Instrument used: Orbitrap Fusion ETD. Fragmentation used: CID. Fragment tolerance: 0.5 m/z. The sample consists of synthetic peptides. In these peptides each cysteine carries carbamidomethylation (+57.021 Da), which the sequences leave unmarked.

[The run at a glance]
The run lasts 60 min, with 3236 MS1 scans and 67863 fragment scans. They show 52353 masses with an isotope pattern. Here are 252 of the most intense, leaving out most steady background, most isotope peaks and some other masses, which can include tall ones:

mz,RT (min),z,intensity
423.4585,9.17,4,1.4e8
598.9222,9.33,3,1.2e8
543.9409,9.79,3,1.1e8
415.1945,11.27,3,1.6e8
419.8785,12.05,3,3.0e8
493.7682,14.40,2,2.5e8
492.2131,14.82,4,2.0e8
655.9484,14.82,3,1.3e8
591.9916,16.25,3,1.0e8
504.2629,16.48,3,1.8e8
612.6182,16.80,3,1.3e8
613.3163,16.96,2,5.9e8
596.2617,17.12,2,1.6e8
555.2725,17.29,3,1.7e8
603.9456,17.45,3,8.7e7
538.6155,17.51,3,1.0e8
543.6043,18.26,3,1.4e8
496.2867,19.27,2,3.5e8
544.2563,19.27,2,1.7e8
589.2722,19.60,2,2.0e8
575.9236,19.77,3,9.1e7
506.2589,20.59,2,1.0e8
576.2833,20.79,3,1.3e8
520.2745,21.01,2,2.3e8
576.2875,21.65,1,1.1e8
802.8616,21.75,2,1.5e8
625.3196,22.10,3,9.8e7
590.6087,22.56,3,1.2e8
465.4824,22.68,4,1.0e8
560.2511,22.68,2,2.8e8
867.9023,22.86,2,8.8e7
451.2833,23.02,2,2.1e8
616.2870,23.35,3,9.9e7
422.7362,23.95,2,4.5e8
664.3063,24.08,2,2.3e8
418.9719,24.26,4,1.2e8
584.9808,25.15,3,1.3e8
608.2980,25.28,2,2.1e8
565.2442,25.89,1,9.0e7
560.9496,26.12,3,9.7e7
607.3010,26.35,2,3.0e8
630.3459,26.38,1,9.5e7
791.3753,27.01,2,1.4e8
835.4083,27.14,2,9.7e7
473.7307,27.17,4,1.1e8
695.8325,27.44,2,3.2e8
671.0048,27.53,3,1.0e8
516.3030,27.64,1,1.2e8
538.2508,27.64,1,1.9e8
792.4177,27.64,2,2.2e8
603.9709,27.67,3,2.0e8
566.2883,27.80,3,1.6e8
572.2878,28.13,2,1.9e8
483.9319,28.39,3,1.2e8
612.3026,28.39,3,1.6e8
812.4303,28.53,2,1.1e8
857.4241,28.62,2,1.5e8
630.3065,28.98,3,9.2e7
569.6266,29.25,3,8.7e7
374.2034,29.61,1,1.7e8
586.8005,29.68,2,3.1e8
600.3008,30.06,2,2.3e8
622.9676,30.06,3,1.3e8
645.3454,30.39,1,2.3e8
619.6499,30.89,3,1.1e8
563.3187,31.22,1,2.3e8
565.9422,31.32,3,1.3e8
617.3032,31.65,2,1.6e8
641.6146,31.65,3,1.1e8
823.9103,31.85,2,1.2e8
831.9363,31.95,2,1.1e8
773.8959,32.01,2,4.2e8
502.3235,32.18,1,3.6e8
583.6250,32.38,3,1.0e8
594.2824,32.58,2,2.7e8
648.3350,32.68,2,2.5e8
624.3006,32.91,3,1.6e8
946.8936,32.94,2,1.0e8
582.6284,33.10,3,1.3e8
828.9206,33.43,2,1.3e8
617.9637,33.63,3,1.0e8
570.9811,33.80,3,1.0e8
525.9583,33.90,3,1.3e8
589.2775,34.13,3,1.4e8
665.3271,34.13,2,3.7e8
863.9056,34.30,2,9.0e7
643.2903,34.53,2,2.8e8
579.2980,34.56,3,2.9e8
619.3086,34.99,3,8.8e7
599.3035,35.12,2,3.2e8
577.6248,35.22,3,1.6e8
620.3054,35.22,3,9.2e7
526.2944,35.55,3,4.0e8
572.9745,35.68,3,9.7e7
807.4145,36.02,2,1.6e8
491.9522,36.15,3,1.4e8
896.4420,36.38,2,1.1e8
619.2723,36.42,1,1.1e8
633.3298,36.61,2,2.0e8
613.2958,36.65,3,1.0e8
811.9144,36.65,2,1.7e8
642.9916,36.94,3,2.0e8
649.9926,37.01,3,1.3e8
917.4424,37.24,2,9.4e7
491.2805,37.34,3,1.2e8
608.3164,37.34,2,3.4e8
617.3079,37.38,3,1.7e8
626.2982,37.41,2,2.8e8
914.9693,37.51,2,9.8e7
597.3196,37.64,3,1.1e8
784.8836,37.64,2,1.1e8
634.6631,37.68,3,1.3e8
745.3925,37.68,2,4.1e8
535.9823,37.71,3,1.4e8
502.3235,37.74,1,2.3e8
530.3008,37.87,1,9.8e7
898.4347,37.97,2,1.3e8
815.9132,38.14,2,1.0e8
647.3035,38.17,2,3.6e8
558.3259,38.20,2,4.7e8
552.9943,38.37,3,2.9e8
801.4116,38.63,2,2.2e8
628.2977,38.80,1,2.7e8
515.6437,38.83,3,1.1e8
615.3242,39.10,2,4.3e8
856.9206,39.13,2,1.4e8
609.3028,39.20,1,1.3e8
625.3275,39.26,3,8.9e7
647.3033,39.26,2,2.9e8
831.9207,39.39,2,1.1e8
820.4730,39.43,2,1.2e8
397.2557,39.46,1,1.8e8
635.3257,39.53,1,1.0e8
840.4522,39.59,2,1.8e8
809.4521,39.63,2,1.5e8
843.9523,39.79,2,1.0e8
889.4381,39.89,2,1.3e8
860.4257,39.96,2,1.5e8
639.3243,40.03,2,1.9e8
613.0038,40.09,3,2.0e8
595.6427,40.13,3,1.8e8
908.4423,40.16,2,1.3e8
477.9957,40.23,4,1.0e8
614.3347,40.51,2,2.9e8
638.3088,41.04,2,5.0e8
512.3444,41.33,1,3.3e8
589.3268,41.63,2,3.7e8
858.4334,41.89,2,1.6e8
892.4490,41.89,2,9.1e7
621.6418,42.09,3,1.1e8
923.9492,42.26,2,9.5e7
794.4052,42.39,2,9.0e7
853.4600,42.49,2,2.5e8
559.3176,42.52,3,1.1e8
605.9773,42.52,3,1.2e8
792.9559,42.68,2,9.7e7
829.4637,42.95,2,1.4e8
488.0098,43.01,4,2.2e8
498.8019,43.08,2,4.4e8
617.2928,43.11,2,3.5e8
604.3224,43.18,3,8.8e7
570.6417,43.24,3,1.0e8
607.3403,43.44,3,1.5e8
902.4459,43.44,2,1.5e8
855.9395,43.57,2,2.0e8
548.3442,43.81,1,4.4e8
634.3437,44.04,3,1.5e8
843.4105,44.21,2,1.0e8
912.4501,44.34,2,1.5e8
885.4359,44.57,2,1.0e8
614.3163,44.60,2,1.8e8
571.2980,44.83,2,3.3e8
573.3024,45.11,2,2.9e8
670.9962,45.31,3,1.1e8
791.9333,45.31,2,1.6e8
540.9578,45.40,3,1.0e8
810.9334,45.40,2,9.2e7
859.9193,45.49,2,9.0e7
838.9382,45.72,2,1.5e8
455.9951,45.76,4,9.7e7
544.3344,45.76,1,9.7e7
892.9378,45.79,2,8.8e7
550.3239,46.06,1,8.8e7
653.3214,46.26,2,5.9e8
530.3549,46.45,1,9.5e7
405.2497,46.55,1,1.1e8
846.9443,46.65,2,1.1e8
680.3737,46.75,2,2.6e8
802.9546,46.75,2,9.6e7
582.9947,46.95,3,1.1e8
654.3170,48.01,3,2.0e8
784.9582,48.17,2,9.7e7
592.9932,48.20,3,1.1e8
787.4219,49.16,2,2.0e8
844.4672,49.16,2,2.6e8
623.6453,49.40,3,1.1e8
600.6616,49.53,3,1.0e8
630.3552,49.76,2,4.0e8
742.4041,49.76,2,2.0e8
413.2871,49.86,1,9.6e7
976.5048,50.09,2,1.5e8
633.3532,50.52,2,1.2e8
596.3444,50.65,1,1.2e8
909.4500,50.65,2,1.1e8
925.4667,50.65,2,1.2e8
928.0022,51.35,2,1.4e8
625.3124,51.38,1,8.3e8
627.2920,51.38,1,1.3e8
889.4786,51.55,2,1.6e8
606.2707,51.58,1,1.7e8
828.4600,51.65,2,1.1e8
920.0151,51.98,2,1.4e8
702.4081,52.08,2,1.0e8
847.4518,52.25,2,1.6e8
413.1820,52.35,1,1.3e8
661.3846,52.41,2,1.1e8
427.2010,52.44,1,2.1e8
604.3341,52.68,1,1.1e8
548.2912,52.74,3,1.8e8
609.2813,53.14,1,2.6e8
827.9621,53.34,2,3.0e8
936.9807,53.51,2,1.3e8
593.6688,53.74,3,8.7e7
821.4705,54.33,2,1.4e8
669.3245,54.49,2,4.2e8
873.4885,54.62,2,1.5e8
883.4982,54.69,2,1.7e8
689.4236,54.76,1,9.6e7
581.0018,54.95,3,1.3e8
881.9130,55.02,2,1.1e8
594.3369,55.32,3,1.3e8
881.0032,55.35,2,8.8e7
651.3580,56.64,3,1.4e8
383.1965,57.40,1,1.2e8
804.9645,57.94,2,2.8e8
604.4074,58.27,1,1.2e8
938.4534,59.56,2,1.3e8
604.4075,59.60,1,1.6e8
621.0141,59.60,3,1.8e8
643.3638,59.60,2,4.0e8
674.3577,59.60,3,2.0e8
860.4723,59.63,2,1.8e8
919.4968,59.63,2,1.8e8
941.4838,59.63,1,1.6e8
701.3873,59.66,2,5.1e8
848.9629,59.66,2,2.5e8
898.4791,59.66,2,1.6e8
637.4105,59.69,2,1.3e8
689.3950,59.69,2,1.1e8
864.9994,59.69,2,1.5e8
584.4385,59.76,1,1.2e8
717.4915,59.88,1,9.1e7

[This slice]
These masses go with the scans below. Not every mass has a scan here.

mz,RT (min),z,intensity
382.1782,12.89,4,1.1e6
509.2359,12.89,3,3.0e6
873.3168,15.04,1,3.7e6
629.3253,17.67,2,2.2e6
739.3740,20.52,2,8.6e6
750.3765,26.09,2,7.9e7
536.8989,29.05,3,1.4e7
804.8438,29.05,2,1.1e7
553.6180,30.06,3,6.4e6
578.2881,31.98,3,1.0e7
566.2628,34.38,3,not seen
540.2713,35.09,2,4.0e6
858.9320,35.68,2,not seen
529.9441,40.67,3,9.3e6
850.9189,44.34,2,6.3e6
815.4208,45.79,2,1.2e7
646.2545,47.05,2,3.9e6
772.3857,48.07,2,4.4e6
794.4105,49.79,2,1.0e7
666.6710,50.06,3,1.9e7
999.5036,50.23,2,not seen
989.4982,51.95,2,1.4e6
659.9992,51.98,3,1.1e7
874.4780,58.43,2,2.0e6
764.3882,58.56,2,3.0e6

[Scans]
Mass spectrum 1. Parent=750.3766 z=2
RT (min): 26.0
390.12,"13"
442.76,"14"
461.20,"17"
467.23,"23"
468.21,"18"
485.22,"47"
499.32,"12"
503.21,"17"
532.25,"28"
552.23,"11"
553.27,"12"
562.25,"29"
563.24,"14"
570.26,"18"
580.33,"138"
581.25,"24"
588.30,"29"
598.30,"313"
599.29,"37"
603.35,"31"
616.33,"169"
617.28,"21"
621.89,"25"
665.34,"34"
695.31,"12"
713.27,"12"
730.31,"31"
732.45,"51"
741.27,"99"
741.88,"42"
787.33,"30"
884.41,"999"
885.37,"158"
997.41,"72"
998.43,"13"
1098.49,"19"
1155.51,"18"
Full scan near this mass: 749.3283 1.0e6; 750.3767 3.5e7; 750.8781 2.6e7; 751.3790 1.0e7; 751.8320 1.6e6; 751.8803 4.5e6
Fragment assignments:
  730.31 y7
  787.33 y8 +G
  884.41 y9 +P
  997.41 y10 +L
  621.89 y13++ +SGT
  665.34 y14++ +S
  503.21 b6
  616.33 b7 +L
  485.22 b6-H2O
  598.30 b7-H2O
  695.31 b8-H2O
  588.30 a7
  741.27 precursor-H2O++
  617.28 b7 isotope
  885.37 y9 isotope
  998.43 y10 isotope
Proposed peptides:
  GLSSGTLPGPGNEASR: 99%

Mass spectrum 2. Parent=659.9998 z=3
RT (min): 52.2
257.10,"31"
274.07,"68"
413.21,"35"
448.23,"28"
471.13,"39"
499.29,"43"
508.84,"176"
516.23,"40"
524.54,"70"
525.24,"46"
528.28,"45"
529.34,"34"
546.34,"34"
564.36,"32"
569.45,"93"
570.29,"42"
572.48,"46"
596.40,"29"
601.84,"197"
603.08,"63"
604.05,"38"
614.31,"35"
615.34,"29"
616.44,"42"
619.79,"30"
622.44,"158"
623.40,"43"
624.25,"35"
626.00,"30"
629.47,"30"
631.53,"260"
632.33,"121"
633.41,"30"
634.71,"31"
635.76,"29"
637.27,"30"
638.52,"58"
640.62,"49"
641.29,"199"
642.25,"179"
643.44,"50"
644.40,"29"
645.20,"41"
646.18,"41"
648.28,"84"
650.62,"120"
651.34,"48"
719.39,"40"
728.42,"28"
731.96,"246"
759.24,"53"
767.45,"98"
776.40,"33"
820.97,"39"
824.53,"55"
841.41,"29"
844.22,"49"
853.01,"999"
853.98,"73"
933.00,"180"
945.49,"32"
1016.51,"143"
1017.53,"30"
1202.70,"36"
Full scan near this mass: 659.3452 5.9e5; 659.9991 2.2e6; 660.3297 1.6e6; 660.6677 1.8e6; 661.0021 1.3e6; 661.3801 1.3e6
Fragment assignments:
  572.48 y4
  719.39 y5 +F
  1016.51 y8 +PSL
  508.84 y8++
  1202.70 y9 +W
  601.84 y9++
  731.96 y11++ +FI
  767.45 y12++ +A
  824.53 y13++ +N
  853.01 y14++ +G
  569.45 y14+++
  933.00 y15++ +C
  622.44 y15+++
  274.07 b2 +LC
  516.23 b5 +GNA
  776.40 b7 +FI
  1017.53 y8 isotope
Proposed peptides:
  LCGNAFIWPSLFHM[Oxidation]LR: 99%

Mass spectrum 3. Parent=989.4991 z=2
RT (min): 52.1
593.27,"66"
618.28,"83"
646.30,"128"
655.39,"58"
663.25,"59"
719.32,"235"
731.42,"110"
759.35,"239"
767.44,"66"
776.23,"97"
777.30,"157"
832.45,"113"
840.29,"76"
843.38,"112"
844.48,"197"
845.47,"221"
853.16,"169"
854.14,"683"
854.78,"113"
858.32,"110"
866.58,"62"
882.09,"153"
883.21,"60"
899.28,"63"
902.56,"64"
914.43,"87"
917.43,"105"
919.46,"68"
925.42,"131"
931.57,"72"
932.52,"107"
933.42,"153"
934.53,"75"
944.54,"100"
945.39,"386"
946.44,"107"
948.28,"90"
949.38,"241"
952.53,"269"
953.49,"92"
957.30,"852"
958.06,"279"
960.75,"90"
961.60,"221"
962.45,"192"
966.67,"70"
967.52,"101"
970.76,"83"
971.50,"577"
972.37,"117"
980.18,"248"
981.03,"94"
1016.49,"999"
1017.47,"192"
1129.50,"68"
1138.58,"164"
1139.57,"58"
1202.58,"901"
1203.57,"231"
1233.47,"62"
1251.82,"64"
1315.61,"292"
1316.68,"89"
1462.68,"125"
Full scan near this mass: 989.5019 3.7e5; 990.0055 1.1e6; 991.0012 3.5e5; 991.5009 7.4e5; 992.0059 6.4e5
Same neutral mass as scan 2, at another charge and at about the same time. Recurring here: that scan's b7, y5, y8, y9, y12++ and y14++.
Fragment assignments:
  719.32 y5
  832.45 y6 +L
  919.46 y7 +S
  1016.49 y8 +P
  1202.58 y9 +W
  1315.61 y10 +I
  1462.68 y11 +F
  767.44 y12++ +A
  853.16 y14++ +GN
  663.25 b6
  776.23 b7 +I
  646.30 b6-NH3
  759.35 b7-NH3
  945.39 b8-NH3
  1129.50 b10-NH3
  946.44 b8-NH3 isotope
  1017.47 y8 isotope
  1203.57 y9 isotope
  1316.68 y10 isotope
Proposed peptides:
  LCGNAFIWPSLFHM[Oxidation]LR: 99%

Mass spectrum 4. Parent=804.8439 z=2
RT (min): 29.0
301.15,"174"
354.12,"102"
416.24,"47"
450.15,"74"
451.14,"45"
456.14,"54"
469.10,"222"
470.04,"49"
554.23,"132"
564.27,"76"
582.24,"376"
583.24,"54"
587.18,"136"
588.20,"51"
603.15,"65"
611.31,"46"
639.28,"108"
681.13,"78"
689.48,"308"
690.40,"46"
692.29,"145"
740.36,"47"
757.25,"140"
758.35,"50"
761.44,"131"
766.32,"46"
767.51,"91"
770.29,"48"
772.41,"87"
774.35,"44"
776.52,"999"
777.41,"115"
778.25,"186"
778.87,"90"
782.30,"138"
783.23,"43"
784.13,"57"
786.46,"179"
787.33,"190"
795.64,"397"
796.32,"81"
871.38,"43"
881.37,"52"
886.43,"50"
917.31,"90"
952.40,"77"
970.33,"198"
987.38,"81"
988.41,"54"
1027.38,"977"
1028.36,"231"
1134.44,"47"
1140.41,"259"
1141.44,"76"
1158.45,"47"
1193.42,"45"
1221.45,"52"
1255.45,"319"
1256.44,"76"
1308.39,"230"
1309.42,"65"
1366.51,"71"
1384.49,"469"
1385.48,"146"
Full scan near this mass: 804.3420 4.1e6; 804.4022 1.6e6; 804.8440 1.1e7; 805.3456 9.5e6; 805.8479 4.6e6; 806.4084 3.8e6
Fragment assignments:
  301.15 y3 +GPK
  416.24 y4 +D
  692.29 y6 +FE
  970.33 y8 +YD
  1027.38 y9 +G
  1140.41 y10 +I
  1255.45 y11 +D
  1384.49 y12 +E
  761.44 y13++ +H
  354.12 b3 +SHE
  469.10 b4 +D
  582.24 b5 +I
  639.28 b6 +G
  917.31 b8 +YD
  1193.42 b10 +FE
  1308.39 b11 +D
  952.40 y8-H2O
  1366.51 y12-H2O
  564.27 b5-H2O
  554.23 a5
  611.31 a6
  774.35 a7
  795.64 precursor-H2O++
  470.04 b4 isotope
  583.24 b5 isotope
  1028.36 y9 isotope
  1141.44 y10 isotope
  1256.44 y11 isotope
  1309.42 b11 isotope
  1385.48 y12 isotope
Proposed peptides:
  SHEDIGYDFEDGPK: 99%

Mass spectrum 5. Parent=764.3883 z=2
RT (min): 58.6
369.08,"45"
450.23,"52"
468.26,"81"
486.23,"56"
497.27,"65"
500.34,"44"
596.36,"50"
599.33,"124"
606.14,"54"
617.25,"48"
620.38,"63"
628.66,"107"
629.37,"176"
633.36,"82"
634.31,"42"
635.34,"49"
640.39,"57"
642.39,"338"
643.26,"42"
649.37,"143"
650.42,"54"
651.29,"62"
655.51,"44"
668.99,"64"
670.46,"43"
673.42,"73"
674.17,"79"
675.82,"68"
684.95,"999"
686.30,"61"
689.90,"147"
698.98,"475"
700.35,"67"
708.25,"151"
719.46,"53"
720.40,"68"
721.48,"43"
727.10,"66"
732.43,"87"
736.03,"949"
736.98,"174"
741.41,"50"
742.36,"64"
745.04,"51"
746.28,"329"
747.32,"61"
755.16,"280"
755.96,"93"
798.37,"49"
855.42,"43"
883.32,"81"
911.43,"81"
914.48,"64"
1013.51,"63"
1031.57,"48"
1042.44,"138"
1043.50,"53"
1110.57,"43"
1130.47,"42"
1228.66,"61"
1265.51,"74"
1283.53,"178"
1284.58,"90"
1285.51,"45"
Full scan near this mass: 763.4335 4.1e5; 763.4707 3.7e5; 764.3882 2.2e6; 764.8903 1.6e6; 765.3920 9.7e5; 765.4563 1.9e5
Fragment assignments:
  497.27 y4
  596.36 y5 +V
  911.43 y8 +DSL
  1042.44 y9 +M
  1228.66 y11 +SV
  486.23 b5
  617.25 b6 +M
  732.43 b7 +D
  1031.57 b10 +SLV
  1283.53 b12 +HD
  642.39 b12++
  698.98 b13++ +I
  369.08 b4-H2O
  468.26 b5-H2O
  599.33 b6-H2O
  914.48 b9-H2O
  1013.51 b10-H2O
  1265.51 b12-H2O
  755.16 precursor-H2O++
  1043.50 y9 isotope
  1284.58 b12 isotope
Proposed peptides:
  EAVSVMDSLVHDIL: 99%

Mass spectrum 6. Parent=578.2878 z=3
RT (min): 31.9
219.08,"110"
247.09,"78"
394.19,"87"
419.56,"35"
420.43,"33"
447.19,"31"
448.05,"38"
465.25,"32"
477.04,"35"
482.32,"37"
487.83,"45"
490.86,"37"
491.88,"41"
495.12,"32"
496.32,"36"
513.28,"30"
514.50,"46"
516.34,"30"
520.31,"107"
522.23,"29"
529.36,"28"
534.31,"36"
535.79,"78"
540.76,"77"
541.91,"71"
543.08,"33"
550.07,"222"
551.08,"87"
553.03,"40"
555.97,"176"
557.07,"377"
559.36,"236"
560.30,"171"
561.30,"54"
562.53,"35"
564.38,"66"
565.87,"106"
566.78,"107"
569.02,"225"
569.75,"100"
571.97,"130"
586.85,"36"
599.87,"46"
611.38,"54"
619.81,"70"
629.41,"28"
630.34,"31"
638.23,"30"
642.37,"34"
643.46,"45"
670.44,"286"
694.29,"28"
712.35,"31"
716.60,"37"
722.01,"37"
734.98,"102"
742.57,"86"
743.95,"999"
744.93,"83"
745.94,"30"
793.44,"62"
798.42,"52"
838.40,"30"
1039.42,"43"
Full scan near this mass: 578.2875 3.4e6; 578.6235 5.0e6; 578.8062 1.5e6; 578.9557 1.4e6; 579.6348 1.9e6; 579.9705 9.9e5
Fragment assignments:
  482.32 y4
  629.41 y5 +M[Oxidation]
  742.57 y6 +I
  1039.42 y9 +PAE
  520.31 y9++
  555.97 y10++ +A
  619.81 y11++ +Q
  670.44 y12++ +T
  743.95 y13++ +F
  793.44 y14++ +V
  247.09 b2 +M[Oxidation]V
  394.19 b3 +F
  495.12 b4 +T
  694.29 b6 +QA
  734.98 y13-H2O++
  219.08 a2
Proposed peptides:
  M[Oxidation]VFTQAPAEIM[Oxidation]GHLR: 99%

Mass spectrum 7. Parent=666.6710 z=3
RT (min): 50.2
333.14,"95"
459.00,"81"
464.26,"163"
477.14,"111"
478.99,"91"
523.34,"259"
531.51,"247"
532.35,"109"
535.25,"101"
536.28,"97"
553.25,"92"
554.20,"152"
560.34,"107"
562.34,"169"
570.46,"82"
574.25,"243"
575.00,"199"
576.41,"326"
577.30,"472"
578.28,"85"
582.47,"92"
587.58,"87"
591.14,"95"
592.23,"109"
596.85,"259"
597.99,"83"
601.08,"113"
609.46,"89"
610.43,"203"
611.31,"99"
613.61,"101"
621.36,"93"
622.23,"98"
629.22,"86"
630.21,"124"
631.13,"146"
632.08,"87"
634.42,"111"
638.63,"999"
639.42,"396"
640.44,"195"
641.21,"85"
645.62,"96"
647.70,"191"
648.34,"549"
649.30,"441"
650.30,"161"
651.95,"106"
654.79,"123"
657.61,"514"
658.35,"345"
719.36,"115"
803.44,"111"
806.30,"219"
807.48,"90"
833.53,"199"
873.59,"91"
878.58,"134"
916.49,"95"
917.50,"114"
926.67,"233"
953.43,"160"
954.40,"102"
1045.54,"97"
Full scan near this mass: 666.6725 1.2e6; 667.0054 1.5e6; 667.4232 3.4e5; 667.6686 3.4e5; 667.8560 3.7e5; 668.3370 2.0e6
Fragment assignments:
  333.14 y2 +WK
  591.14 y4 +EE
  719.36 y5 +Q
  806.30 y6 +S
  953.43 y7 +F
  803.44 b7
  916.49 b8 +I
  459.00 b8++
  1045.54 b9 +E
  523.34 b9++
  596.85 b10++ +F
  833.53 b14++
  926.67 b15++ +W
  807.48 y6 isotope
  954.40 y7 isotope
Proposed peptides:
  LTFRDVAIEFSQEEWK: 99%

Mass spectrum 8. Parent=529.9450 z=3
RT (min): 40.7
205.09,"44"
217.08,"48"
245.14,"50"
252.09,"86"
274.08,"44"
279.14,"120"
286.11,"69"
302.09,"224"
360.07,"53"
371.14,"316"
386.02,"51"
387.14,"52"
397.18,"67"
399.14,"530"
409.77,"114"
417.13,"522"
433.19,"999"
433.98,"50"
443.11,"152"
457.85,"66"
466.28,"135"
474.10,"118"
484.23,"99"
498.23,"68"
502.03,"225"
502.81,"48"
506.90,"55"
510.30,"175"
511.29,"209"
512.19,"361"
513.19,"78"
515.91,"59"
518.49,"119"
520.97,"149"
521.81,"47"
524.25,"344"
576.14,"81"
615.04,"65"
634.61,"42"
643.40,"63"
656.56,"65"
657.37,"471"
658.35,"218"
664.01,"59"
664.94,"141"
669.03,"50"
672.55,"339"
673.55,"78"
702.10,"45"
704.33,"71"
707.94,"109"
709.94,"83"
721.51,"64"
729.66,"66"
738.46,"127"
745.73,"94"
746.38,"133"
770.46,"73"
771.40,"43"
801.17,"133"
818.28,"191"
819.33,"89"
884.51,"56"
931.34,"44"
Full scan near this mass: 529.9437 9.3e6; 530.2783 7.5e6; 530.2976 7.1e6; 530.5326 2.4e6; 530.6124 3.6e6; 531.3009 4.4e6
Fragment assignments:
  397.18 y3 +HIK
  510.30 y4 +L
  657.37 y5 +F
  770.46 y6 +L
  884.51 y7 +N
  506.90 y8++ +Q
  615.04 y10++ +SE
  672.55 y11++ +D
  746.38 y12++ +F
  245.14 b2 +PF
  360.07 b3 +D
  576.14 b5 +SE
  704.33 b6 +Q
  818.28 b7 +N
  409.77 b7++
  931.34 b8 +L
  466.28 b8++
  664.94 b11++ +FLH
  721.51 b12++ +I
  217.08 a2
  524.25 precursor-H2O+++
  658.35 y5 isotope
  771.40 y6 isotope
  819.33 b7 isotope
Proposed peptides:
  PFDSEQNLFLHIK: 99%

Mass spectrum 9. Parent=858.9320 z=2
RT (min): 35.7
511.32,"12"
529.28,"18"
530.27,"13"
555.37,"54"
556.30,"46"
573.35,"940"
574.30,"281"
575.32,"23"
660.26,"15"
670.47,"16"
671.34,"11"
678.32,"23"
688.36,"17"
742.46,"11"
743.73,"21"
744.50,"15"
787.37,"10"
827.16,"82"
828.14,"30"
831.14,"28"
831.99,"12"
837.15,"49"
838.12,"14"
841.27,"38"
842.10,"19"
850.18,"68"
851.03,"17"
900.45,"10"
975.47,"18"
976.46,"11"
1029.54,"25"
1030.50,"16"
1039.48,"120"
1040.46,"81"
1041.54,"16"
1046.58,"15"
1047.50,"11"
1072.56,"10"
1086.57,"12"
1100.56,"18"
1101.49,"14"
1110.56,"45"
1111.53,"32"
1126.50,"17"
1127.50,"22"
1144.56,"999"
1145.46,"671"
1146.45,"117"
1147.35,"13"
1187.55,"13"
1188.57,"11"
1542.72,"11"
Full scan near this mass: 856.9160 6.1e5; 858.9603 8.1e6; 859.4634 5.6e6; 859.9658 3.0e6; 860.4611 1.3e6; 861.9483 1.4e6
Compared with scan 6, this peptide measures about 15.99 Da lighter. Recurring here: that scan's y9 and y13++. Moved by the same mass: scan 6's b6 to 678.32.
Fragment assignments:
  1039.48 y9
  1110.56 y10 +A
  743.73 y13++ +FTQ
  678.32 b6
  850.18 precursor-H2O++
  1040.46 y9 isotope
  1111.53 y10 isotope
Proposed peptides:
  MVFTQAPAEIM[Oxidation]GHLR: 90%

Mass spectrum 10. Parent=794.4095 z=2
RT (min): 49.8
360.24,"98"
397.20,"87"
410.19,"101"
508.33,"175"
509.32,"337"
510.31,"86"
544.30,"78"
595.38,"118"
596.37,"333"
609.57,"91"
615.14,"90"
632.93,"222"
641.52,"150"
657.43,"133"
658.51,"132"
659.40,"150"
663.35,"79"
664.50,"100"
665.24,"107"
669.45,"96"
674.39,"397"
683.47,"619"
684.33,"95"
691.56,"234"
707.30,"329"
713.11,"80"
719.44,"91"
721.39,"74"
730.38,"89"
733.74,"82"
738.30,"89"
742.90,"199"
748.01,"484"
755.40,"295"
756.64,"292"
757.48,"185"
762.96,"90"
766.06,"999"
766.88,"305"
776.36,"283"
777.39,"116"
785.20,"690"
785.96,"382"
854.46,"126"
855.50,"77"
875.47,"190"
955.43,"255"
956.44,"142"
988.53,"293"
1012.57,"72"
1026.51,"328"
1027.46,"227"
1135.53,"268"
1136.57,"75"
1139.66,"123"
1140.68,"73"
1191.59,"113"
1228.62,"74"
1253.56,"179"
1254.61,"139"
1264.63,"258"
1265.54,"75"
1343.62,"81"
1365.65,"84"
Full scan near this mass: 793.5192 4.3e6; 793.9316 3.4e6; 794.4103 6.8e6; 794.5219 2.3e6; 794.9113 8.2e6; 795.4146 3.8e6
Same neutral mass as scan 8, at another charge, but 9 min later. The peaks in common include that scan's b3, b12++, y3, y5 and y10++.
Fragment assignments:
  397.20 y3 +HIK
  657.43 y5 +FL
  1012.57 y8 +QNL
  1228.62 y10 +SE
  615.14 y10++
  1343.62 y11 +D
  360.24 b3 +PFD
  1191.59 b10
  721.39 b12++ +HI
  663.35 y11-H2O++
  785.20 precursor-H2O++
Proposed peptides:
  PFDSEQNLFLHIK: 90%

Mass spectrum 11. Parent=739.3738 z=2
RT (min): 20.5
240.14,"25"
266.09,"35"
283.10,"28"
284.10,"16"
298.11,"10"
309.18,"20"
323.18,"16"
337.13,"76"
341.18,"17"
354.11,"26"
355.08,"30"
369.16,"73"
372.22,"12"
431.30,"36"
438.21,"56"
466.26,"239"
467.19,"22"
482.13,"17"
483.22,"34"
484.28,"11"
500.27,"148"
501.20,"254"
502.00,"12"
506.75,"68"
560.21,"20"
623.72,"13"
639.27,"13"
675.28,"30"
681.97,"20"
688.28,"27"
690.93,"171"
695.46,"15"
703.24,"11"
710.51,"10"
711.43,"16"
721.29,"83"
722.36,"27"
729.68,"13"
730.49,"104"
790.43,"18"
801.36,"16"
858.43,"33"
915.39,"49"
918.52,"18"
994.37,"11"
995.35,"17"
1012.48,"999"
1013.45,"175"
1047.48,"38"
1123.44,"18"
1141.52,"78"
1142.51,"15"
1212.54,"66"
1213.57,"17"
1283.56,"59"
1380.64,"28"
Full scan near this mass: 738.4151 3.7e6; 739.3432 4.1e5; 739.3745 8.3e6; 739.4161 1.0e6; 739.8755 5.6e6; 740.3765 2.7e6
Fragment assignments:
  431.30 y4
  560.21 y5 +E
  688.28 y6 +Q
  858.43 y8 +GL
  915.39 y9 +G
  1012.48 y10 +P
  506.75 y10++
  1141.52 y11 +E
  1212.54 y12 +A
  1283.56 y13 +A
  1380.64 y14 +P
  690.93 y14++
  266.09 b3 +PPA
  337.13 b4 +A
  466.26 b5 +E
  1047.48 b11
  438.21 a5
  730.49 precursor-H2O++
  467.19 b5 isotope
  1013.45 y10 isotope
  1142.51 y11 isotope
  1213.57 y12 isotope
Proposed peptides:
  PPAAEPGGLQEQAGR: 99%

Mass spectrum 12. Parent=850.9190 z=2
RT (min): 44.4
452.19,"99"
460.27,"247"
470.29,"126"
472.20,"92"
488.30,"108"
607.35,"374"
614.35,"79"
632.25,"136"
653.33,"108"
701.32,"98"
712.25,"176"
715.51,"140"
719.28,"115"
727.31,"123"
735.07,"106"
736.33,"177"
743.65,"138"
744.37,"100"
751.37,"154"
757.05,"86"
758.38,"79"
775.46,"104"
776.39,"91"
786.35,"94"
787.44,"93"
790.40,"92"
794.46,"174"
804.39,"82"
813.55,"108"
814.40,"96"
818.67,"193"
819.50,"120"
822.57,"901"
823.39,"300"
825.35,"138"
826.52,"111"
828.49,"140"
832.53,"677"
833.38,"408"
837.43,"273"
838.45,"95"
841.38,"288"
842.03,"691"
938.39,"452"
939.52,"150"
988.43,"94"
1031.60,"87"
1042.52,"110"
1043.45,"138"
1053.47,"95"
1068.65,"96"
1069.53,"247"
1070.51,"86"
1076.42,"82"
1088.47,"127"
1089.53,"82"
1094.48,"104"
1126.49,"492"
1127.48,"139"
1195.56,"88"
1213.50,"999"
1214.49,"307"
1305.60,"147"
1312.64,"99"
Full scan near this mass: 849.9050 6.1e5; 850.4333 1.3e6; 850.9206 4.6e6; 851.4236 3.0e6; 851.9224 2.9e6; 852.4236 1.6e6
Fragment assignments:
  460.27 y3 +WVR
  607.35 y4 +F
  736.33 y5 +E
  837.43 y6 +T
  938.39 y7 +T
  1069.53 y8 +M
  1126.49 y9 +G
  1213.50 y10 +S
  1312.64 y11 +V
  794.46 y14++ +TSS
  488.30 b5
  632.25 b7 +SG
  1094.48 b11
  1195.56 y10-H2O
  470.29 b5-H2O
  614.35 b7-H2O
  1076.42 b11-H2O
  842.03 precursor-H2O++
  838.45 y6 isotope
  939.52 y7 isotope
  1070.51 y8 isotope
  1127.48 y9 isotope
  1214.49 y10 isotope
Proposed peptides:
  ITSSVSGMTTEFWVR: 99%

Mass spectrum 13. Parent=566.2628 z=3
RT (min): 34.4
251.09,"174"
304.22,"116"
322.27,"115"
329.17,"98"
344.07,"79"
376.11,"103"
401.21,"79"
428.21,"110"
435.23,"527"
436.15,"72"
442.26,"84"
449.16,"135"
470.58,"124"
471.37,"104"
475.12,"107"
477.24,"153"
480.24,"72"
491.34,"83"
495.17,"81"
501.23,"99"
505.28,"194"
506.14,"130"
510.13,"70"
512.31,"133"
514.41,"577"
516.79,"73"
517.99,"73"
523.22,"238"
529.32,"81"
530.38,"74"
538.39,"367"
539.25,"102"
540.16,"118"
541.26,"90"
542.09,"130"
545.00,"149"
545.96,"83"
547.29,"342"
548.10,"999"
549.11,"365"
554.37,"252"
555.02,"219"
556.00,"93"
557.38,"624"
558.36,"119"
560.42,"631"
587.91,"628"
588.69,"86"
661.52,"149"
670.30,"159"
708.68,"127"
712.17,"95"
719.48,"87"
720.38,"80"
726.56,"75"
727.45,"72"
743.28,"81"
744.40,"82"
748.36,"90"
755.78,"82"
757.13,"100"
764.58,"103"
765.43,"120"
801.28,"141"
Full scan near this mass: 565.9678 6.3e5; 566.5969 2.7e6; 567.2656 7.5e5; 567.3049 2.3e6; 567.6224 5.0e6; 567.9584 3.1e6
Fragment assignments: -
Proposed peptides: unassigned

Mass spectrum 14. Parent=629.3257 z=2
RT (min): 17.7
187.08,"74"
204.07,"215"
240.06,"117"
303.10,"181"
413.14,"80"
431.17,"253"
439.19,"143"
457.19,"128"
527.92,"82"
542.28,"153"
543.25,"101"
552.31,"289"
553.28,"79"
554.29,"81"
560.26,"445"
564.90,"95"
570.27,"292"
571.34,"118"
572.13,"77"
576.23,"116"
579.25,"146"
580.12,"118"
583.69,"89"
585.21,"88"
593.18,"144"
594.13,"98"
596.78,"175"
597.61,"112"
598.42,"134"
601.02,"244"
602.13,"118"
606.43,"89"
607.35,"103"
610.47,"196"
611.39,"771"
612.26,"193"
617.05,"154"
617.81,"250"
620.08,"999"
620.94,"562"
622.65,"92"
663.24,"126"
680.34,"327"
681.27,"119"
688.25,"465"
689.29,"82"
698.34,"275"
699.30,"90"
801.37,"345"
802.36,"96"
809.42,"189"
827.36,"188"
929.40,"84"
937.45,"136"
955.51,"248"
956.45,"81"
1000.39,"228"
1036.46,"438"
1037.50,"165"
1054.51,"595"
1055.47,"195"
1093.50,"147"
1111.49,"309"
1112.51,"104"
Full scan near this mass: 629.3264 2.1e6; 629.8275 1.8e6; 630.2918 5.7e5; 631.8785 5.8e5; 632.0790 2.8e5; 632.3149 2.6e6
Fragment assignments:
  204.07 y2 +GQ
  303.10 y3 +V
  431.17 y4 +Q
  560.26 y5 +E
  688.25 y6 +Q
  801.37 y7 +L
  929.40 y8 +Q
  1000.39 y9 +A
  564.90 y10++ +K
  457.19 b4
  570.27 b5 +L
  698.34 b6 +Q
  827.36 b7 +E
  955.51 b8 +Q
  1054.51 b9 +V
  1111.49 b10 +G
  187.08 y2-NH3
  413.14 y4-H2O
  240.06 b2-H2O
  439.19 b4-H2O
  552.31 b5-H2O
  680.34 b6-H2O
  809.42 b7-H2O
  937.45 b8-H2O
  1036.46 b9-H2O
  1093.50 b10-H2O
  542.28 a5 or y5-H2O
  620.08 precursor-H2O++
  571.34 b5 isotope
  689.29 y6 isotope
  699.30 b6 isotope
  802.36 y7 isotope
  956.45 b8 isotope
  1055.47 b9 isotope
  1112.51 b10 isotope
Proposed peptides:
  EKAQLQEQVGQ: 99%

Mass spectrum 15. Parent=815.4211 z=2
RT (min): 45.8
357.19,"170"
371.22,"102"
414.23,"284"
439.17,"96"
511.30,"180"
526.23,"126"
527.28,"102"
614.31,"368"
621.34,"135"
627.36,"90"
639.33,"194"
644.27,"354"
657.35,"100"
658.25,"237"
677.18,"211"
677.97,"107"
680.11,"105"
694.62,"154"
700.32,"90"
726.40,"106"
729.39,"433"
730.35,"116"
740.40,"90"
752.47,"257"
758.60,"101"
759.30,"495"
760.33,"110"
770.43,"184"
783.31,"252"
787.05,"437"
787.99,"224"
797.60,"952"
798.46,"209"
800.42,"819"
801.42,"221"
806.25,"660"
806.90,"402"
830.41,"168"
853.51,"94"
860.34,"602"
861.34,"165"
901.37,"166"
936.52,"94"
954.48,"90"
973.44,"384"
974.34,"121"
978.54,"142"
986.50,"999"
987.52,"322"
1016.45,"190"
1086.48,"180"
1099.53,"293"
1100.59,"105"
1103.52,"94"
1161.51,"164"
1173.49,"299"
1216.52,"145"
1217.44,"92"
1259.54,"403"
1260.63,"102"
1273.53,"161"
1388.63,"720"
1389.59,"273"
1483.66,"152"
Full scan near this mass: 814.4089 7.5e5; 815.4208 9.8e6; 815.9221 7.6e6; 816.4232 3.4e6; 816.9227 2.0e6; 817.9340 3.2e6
Fragment assignments:
  357.19 y3 +PLK
  414.23 y4 +G
  527.28 y5 +L
  614.31 y6 +S
  729.39 y7 +D
  800.42 y8 +A
  986.50 y9 +W
  1099.53 y10 +L
  1259.54 y11 +C
  1388.63 y12 +E
  759.30 y13++ +Q
  371.22 b3 +LQE
  644.27 b5 +CL
  830.41 b6 +W
  901.37 b7 +A
  1016.45 b8 +D
  1103.52 b9 +S
  1216.52 b10 +L
  1273.53 b11 +G
  1483.66 b13 +PL
  1086.48 b9-NH3
  806.25 precursor-H2O++
  730.35 y7 isotope
  801.42 y8 isotope
  987.52 y9 isotope
  1100.59 y10 isotope
  1217.44 b10 isotope
  1260.63 y11 isotope
  1389.59 y12 isotope
Proposed peptides:
  LQECLWADSLGPLK: 99%

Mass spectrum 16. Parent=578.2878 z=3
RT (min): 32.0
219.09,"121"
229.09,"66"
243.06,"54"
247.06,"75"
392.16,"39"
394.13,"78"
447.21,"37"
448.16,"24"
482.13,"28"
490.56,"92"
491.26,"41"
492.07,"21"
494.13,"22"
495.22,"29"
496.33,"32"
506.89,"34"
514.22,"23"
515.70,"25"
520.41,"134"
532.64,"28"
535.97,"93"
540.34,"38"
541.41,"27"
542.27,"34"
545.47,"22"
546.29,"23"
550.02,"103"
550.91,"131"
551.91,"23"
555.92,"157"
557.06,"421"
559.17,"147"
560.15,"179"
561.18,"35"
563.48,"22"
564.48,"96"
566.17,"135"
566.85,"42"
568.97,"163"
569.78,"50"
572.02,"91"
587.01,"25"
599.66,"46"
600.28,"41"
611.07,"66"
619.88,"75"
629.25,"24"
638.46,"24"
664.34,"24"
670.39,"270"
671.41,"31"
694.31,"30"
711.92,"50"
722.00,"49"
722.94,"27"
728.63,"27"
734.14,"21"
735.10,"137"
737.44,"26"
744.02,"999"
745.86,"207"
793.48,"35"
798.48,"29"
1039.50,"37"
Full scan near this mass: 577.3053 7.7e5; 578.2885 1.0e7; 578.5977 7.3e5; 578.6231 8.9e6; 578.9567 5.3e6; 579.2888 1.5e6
The same precursor as scan 6 and at about the same time. Recurring here: scan 6's y5, y9, y9++, y10++, y11++, y12++, y13++ and y14++.
Fragment assignments:
  629.25 y5
  1039.50 y9
  520.41 y9++
  555.92 y10++ +A
  619.88 y11++ +Q
  670.39 y12++ +T
  744.02 y13++ +F
  793.48 y14++ +V
  247.06 b2 +M[Oxidation]V
  394.13 b3 +F
  495.22 b4 +T
  694.31 b6 +QA
  735.10 y13-H2O++
  229.09 b2-H2O
  219.09 a2
Proposed peptides:
  M[Oxidation]VFTQAPAEIM[Oxidation]GHLR: 99%

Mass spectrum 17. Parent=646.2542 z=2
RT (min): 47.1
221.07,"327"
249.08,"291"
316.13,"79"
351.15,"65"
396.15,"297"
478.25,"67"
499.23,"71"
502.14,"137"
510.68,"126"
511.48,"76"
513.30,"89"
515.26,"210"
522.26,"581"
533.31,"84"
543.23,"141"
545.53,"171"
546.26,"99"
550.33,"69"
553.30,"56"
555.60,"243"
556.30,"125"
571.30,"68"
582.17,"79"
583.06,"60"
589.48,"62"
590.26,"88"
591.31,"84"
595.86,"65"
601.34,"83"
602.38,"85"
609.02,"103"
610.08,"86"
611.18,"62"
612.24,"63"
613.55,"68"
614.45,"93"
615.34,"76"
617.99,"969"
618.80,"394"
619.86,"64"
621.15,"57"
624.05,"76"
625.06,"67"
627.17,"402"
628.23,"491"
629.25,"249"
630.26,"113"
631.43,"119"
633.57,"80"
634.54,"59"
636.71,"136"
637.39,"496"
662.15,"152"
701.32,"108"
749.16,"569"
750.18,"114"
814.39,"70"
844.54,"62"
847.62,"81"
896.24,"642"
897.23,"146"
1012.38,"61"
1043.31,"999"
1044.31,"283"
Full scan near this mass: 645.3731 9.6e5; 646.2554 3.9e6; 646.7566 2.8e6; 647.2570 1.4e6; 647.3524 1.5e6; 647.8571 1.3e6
Fragment assignments:
  316.13 y2 +CH
  502.14 y3 +W
  662.15 y4 +C
  749.16 y5 +S
  896.24 y6 +F
  1043.31 y7 +F
  522.26 y7++
  595.86 y8++ +F
  249.08 b2 +TF
  396.15 b3 +F
  543.23 b4 +F
  630.26 b5 +S
  513.30 y7-H2O++
  612.24 b5-H2O
  221.07 a2
  515.26 a4
  637.39 precursor-H2O++
  750.18 y5 isotope
  897.23 y6 isotope
  1044.31 y7 isotope
Proposed peptides:
  TFFFSCWCH: 99%

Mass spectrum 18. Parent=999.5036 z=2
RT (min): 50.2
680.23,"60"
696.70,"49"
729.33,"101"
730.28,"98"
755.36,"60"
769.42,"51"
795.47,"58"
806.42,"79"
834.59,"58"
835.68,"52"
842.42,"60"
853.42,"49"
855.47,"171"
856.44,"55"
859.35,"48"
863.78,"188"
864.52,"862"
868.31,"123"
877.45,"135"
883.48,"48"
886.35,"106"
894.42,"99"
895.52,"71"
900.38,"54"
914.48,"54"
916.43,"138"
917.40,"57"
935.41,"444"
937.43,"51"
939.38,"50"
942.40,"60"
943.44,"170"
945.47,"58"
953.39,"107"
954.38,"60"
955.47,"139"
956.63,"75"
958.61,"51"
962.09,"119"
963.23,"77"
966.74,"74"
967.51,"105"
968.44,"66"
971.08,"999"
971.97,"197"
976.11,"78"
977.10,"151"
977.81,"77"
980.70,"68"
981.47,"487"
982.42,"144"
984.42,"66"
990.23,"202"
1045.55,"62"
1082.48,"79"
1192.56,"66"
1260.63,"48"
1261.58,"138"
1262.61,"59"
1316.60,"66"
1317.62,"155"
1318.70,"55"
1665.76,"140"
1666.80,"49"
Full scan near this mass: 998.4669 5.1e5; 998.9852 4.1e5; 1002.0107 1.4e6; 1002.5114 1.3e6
Same neutral mass as scan 7, in a different charge state and at about the same time. Shared peaks include that scan's b8, b9, y6 and y7.
Fragment assignments:
  806.42 y6
  953.39 y7 +F
  1082.48 y8 +E
  943.44 y15++
  916.43 b8
  1045.55 b9 +E
  1192.56 b10 +F
  1665.76 b14
  935.41 y7-H2O
  1261.58 b11-H2O
  990.23 precursor-H2O++
  917.40 b8 isotope
  954.38 y7 isotope
  1666.80 b14 isotope
Proposed peptides:
  LTFRDVAIEFSQEEWK: 90%

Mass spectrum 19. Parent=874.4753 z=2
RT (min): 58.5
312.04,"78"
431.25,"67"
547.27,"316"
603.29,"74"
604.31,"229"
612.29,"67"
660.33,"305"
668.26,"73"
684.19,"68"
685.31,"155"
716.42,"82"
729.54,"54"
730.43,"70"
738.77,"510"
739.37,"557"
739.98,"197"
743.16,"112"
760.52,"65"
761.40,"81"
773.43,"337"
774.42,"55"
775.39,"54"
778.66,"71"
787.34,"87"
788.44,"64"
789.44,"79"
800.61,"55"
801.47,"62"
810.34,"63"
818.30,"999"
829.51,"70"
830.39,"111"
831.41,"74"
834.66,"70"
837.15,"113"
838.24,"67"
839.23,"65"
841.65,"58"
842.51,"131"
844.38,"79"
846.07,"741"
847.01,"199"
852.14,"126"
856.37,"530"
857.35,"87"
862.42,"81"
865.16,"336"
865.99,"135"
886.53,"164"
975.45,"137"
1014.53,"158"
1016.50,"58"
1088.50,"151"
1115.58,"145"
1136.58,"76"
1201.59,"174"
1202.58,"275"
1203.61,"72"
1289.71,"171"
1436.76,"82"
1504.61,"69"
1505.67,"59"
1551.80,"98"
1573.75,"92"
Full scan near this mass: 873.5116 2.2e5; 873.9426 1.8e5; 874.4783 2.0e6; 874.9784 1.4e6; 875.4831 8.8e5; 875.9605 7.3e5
Fragment assignments:
  547.27 y4
  660.33 y5 +L
  773.43 y6 +L
  886.53 y7 +I
  1014.53 y8 +Q
  1115.58 y9 +T
  1202.58 y10 +S
  1289.71 y11 +S
  1436.76 y12 +F
  1551.80 y13 +D
  312.04 b3 +PVD
  862.42 b8
  975.45 b9 +I
  1088.50 b10 +L
  1201.59 b11 +L
  1573.75 b14 +CLV
  716.42 b7-H2O
  844.38 b8-H2O
  431.25 a4
  865.16 precursor-H2O++
  774.42 y6 isotope
  1203.61 y10 isotope
Proposed peptides:
  PVDFSSTQILLCLVR: 99%

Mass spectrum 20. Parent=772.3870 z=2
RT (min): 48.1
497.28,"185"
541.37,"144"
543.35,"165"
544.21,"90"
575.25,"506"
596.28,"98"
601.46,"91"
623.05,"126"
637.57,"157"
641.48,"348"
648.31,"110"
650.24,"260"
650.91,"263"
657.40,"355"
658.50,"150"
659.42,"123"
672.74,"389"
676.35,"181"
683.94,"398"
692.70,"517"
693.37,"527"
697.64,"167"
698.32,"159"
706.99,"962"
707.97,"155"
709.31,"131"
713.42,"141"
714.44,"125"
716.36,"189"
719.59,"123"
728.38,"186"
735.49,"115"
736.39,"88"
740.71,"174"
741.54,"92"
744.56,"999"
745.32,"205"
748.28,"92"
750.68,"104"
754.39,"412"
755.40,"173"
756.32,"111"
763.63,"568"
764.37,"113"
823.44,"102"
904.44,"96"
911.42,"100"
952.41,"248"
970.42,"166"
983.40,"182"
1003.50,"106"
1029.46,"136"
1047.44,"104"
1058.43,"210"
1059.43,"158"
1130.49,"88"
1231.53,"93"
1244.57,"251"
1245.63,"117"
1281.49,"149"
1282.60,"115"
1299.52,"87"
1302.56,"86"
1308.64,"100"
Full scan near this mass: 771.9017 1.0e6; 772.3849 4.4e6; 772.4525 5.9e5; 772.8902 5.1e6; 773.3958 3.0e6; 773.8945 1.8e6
Against scan 5, this peptide measures about 16.00 Da heavier. Shared peaks include scan 5's y4, y5 and y8. Moved by the same mass, divided by the ion's charge: that scan's b7 to 748.28, b10 to 1047.44, b12 to 1299.52, b13++ to 706.99, y9 to 1058.43.
Fragment assignments:
  497.28 y4
  596.28 y5 +V
  709.31 y6 +L
  911.42 y8 +DS
  1058.43 y9 +M[Oxidation]
  1244.57 y11 +SV
  623.05 y11++
  672.74 y12++ +V
  748.28 b7
  1047.44 b10 +SLV
  1299.52 b12 +HD
  706.99 b13++ +I
  1029.46 b10-H2O
  1281.49 b12-H2O
  763.63 precursor-H2O++
  1059.43 y9 isotope
  1245.63 y11 isotope
  1282.60 b12-H2O isotope
Proposed peptides:
  EAVSVM[Oxidation]DSLVHDIL: 99%

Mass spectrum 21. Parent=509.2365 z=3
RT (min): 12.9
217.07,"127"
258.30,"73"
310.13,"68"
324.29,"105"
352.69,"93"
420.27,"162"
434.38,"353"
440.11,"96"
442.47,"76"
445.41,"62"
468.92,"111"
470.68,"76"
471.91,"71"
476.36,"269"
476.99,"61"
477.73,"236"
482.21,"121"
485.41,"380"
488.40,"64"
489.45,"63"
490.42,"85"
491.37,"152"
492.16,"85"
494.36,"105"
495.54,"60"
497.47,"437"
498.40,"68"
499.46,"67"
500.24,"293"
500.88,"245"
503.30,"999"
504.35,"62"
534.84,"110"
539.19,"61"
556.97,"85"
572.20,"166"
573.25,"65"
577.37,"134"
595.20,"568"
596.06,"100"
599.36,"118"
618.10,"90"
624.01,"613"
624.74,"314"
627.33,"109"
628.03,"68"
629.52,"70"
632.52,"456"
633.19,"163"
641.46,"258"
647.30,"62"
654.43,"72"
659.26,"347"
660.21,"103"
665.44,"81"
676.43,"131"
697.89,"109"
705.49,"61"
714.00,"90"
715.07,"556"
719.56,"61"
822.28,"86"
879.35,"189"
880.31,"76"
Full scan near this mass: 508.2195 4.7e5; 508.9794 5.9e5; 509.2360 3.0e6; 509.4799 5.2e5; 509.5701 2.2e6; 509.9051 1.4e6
Fragment assignments:
  258.30 y4++
  572.20 y5 +G
  659.26 y6 +S
  822.28 y7 +Y
  879.35 y8 +G
  440.11 y8++
  577.37 y10++ +HH
  641.46 y11++ +Q
  715.07 y12++ +F
  647.30 b5
  324.29 b5++
  352.69 b6++ +G
  434.38 b7++ +Y
  477.73 b8++ +S
  676.43 b12++
  497.47 b9-H2O++
  217.07 a2
  482.21 a4
  503.30 precursor-H2O+++
  573.25 y5 isotope
  660.21 y6 isotope
  880.31 y8 isotope
Proposed peptides:
  PFQHHGYSGPNER: 99%

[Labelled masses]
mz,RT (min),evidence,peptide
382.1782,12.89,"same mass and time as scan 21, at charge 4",PFQHHGYSGPNER
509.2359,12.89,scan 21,PFQHHGYSGPNER
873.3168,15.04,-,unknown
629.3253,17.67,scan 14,EKAQLQEQVGQ
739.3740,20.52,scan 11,PPAAEPGGLQEQAGR
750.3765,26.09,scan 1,GLSSGTLPGPGNEASR
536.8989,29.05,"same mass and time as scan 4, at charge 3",SHEDIGYDFEDGPK
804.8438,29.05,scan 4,SHEDIGYDFEDGPK
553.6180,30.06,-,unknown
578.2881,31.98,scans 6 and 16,M[Oxidation]VFTQAPAEIM[Oxidation]GHLR
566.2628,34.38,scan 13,unknown
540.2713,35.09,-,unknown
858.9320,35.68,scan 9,MVFTQAPAEIM[Oxidation]GHLR
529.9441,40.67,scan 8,PFDSEQNLFLHIK
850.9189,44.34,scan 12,ITSSVSGMTTEFWVR
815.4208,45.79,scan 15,LQECLWADSLGPLK
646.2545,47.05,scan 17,TFFFSCWCH
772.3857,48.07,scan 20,EAVSVM[Oxidation]DSLVHDIL
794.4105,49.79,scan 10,PFDSEQNLFLHIK
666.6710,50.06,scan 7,LTFRDVAIEFSQEEWK
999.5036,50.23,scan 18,LTFRDVAIEFSQEEWK
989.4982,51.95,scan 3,LCGNAFIWPSLFHM[Oxidation]LR
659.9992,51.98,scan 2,LCGNAFIWPSLFHM[Oxidation]LR
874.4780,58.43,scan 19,PVDFSSTQILLCLVR
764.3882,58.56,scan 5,EAVSVMDSLVHDIL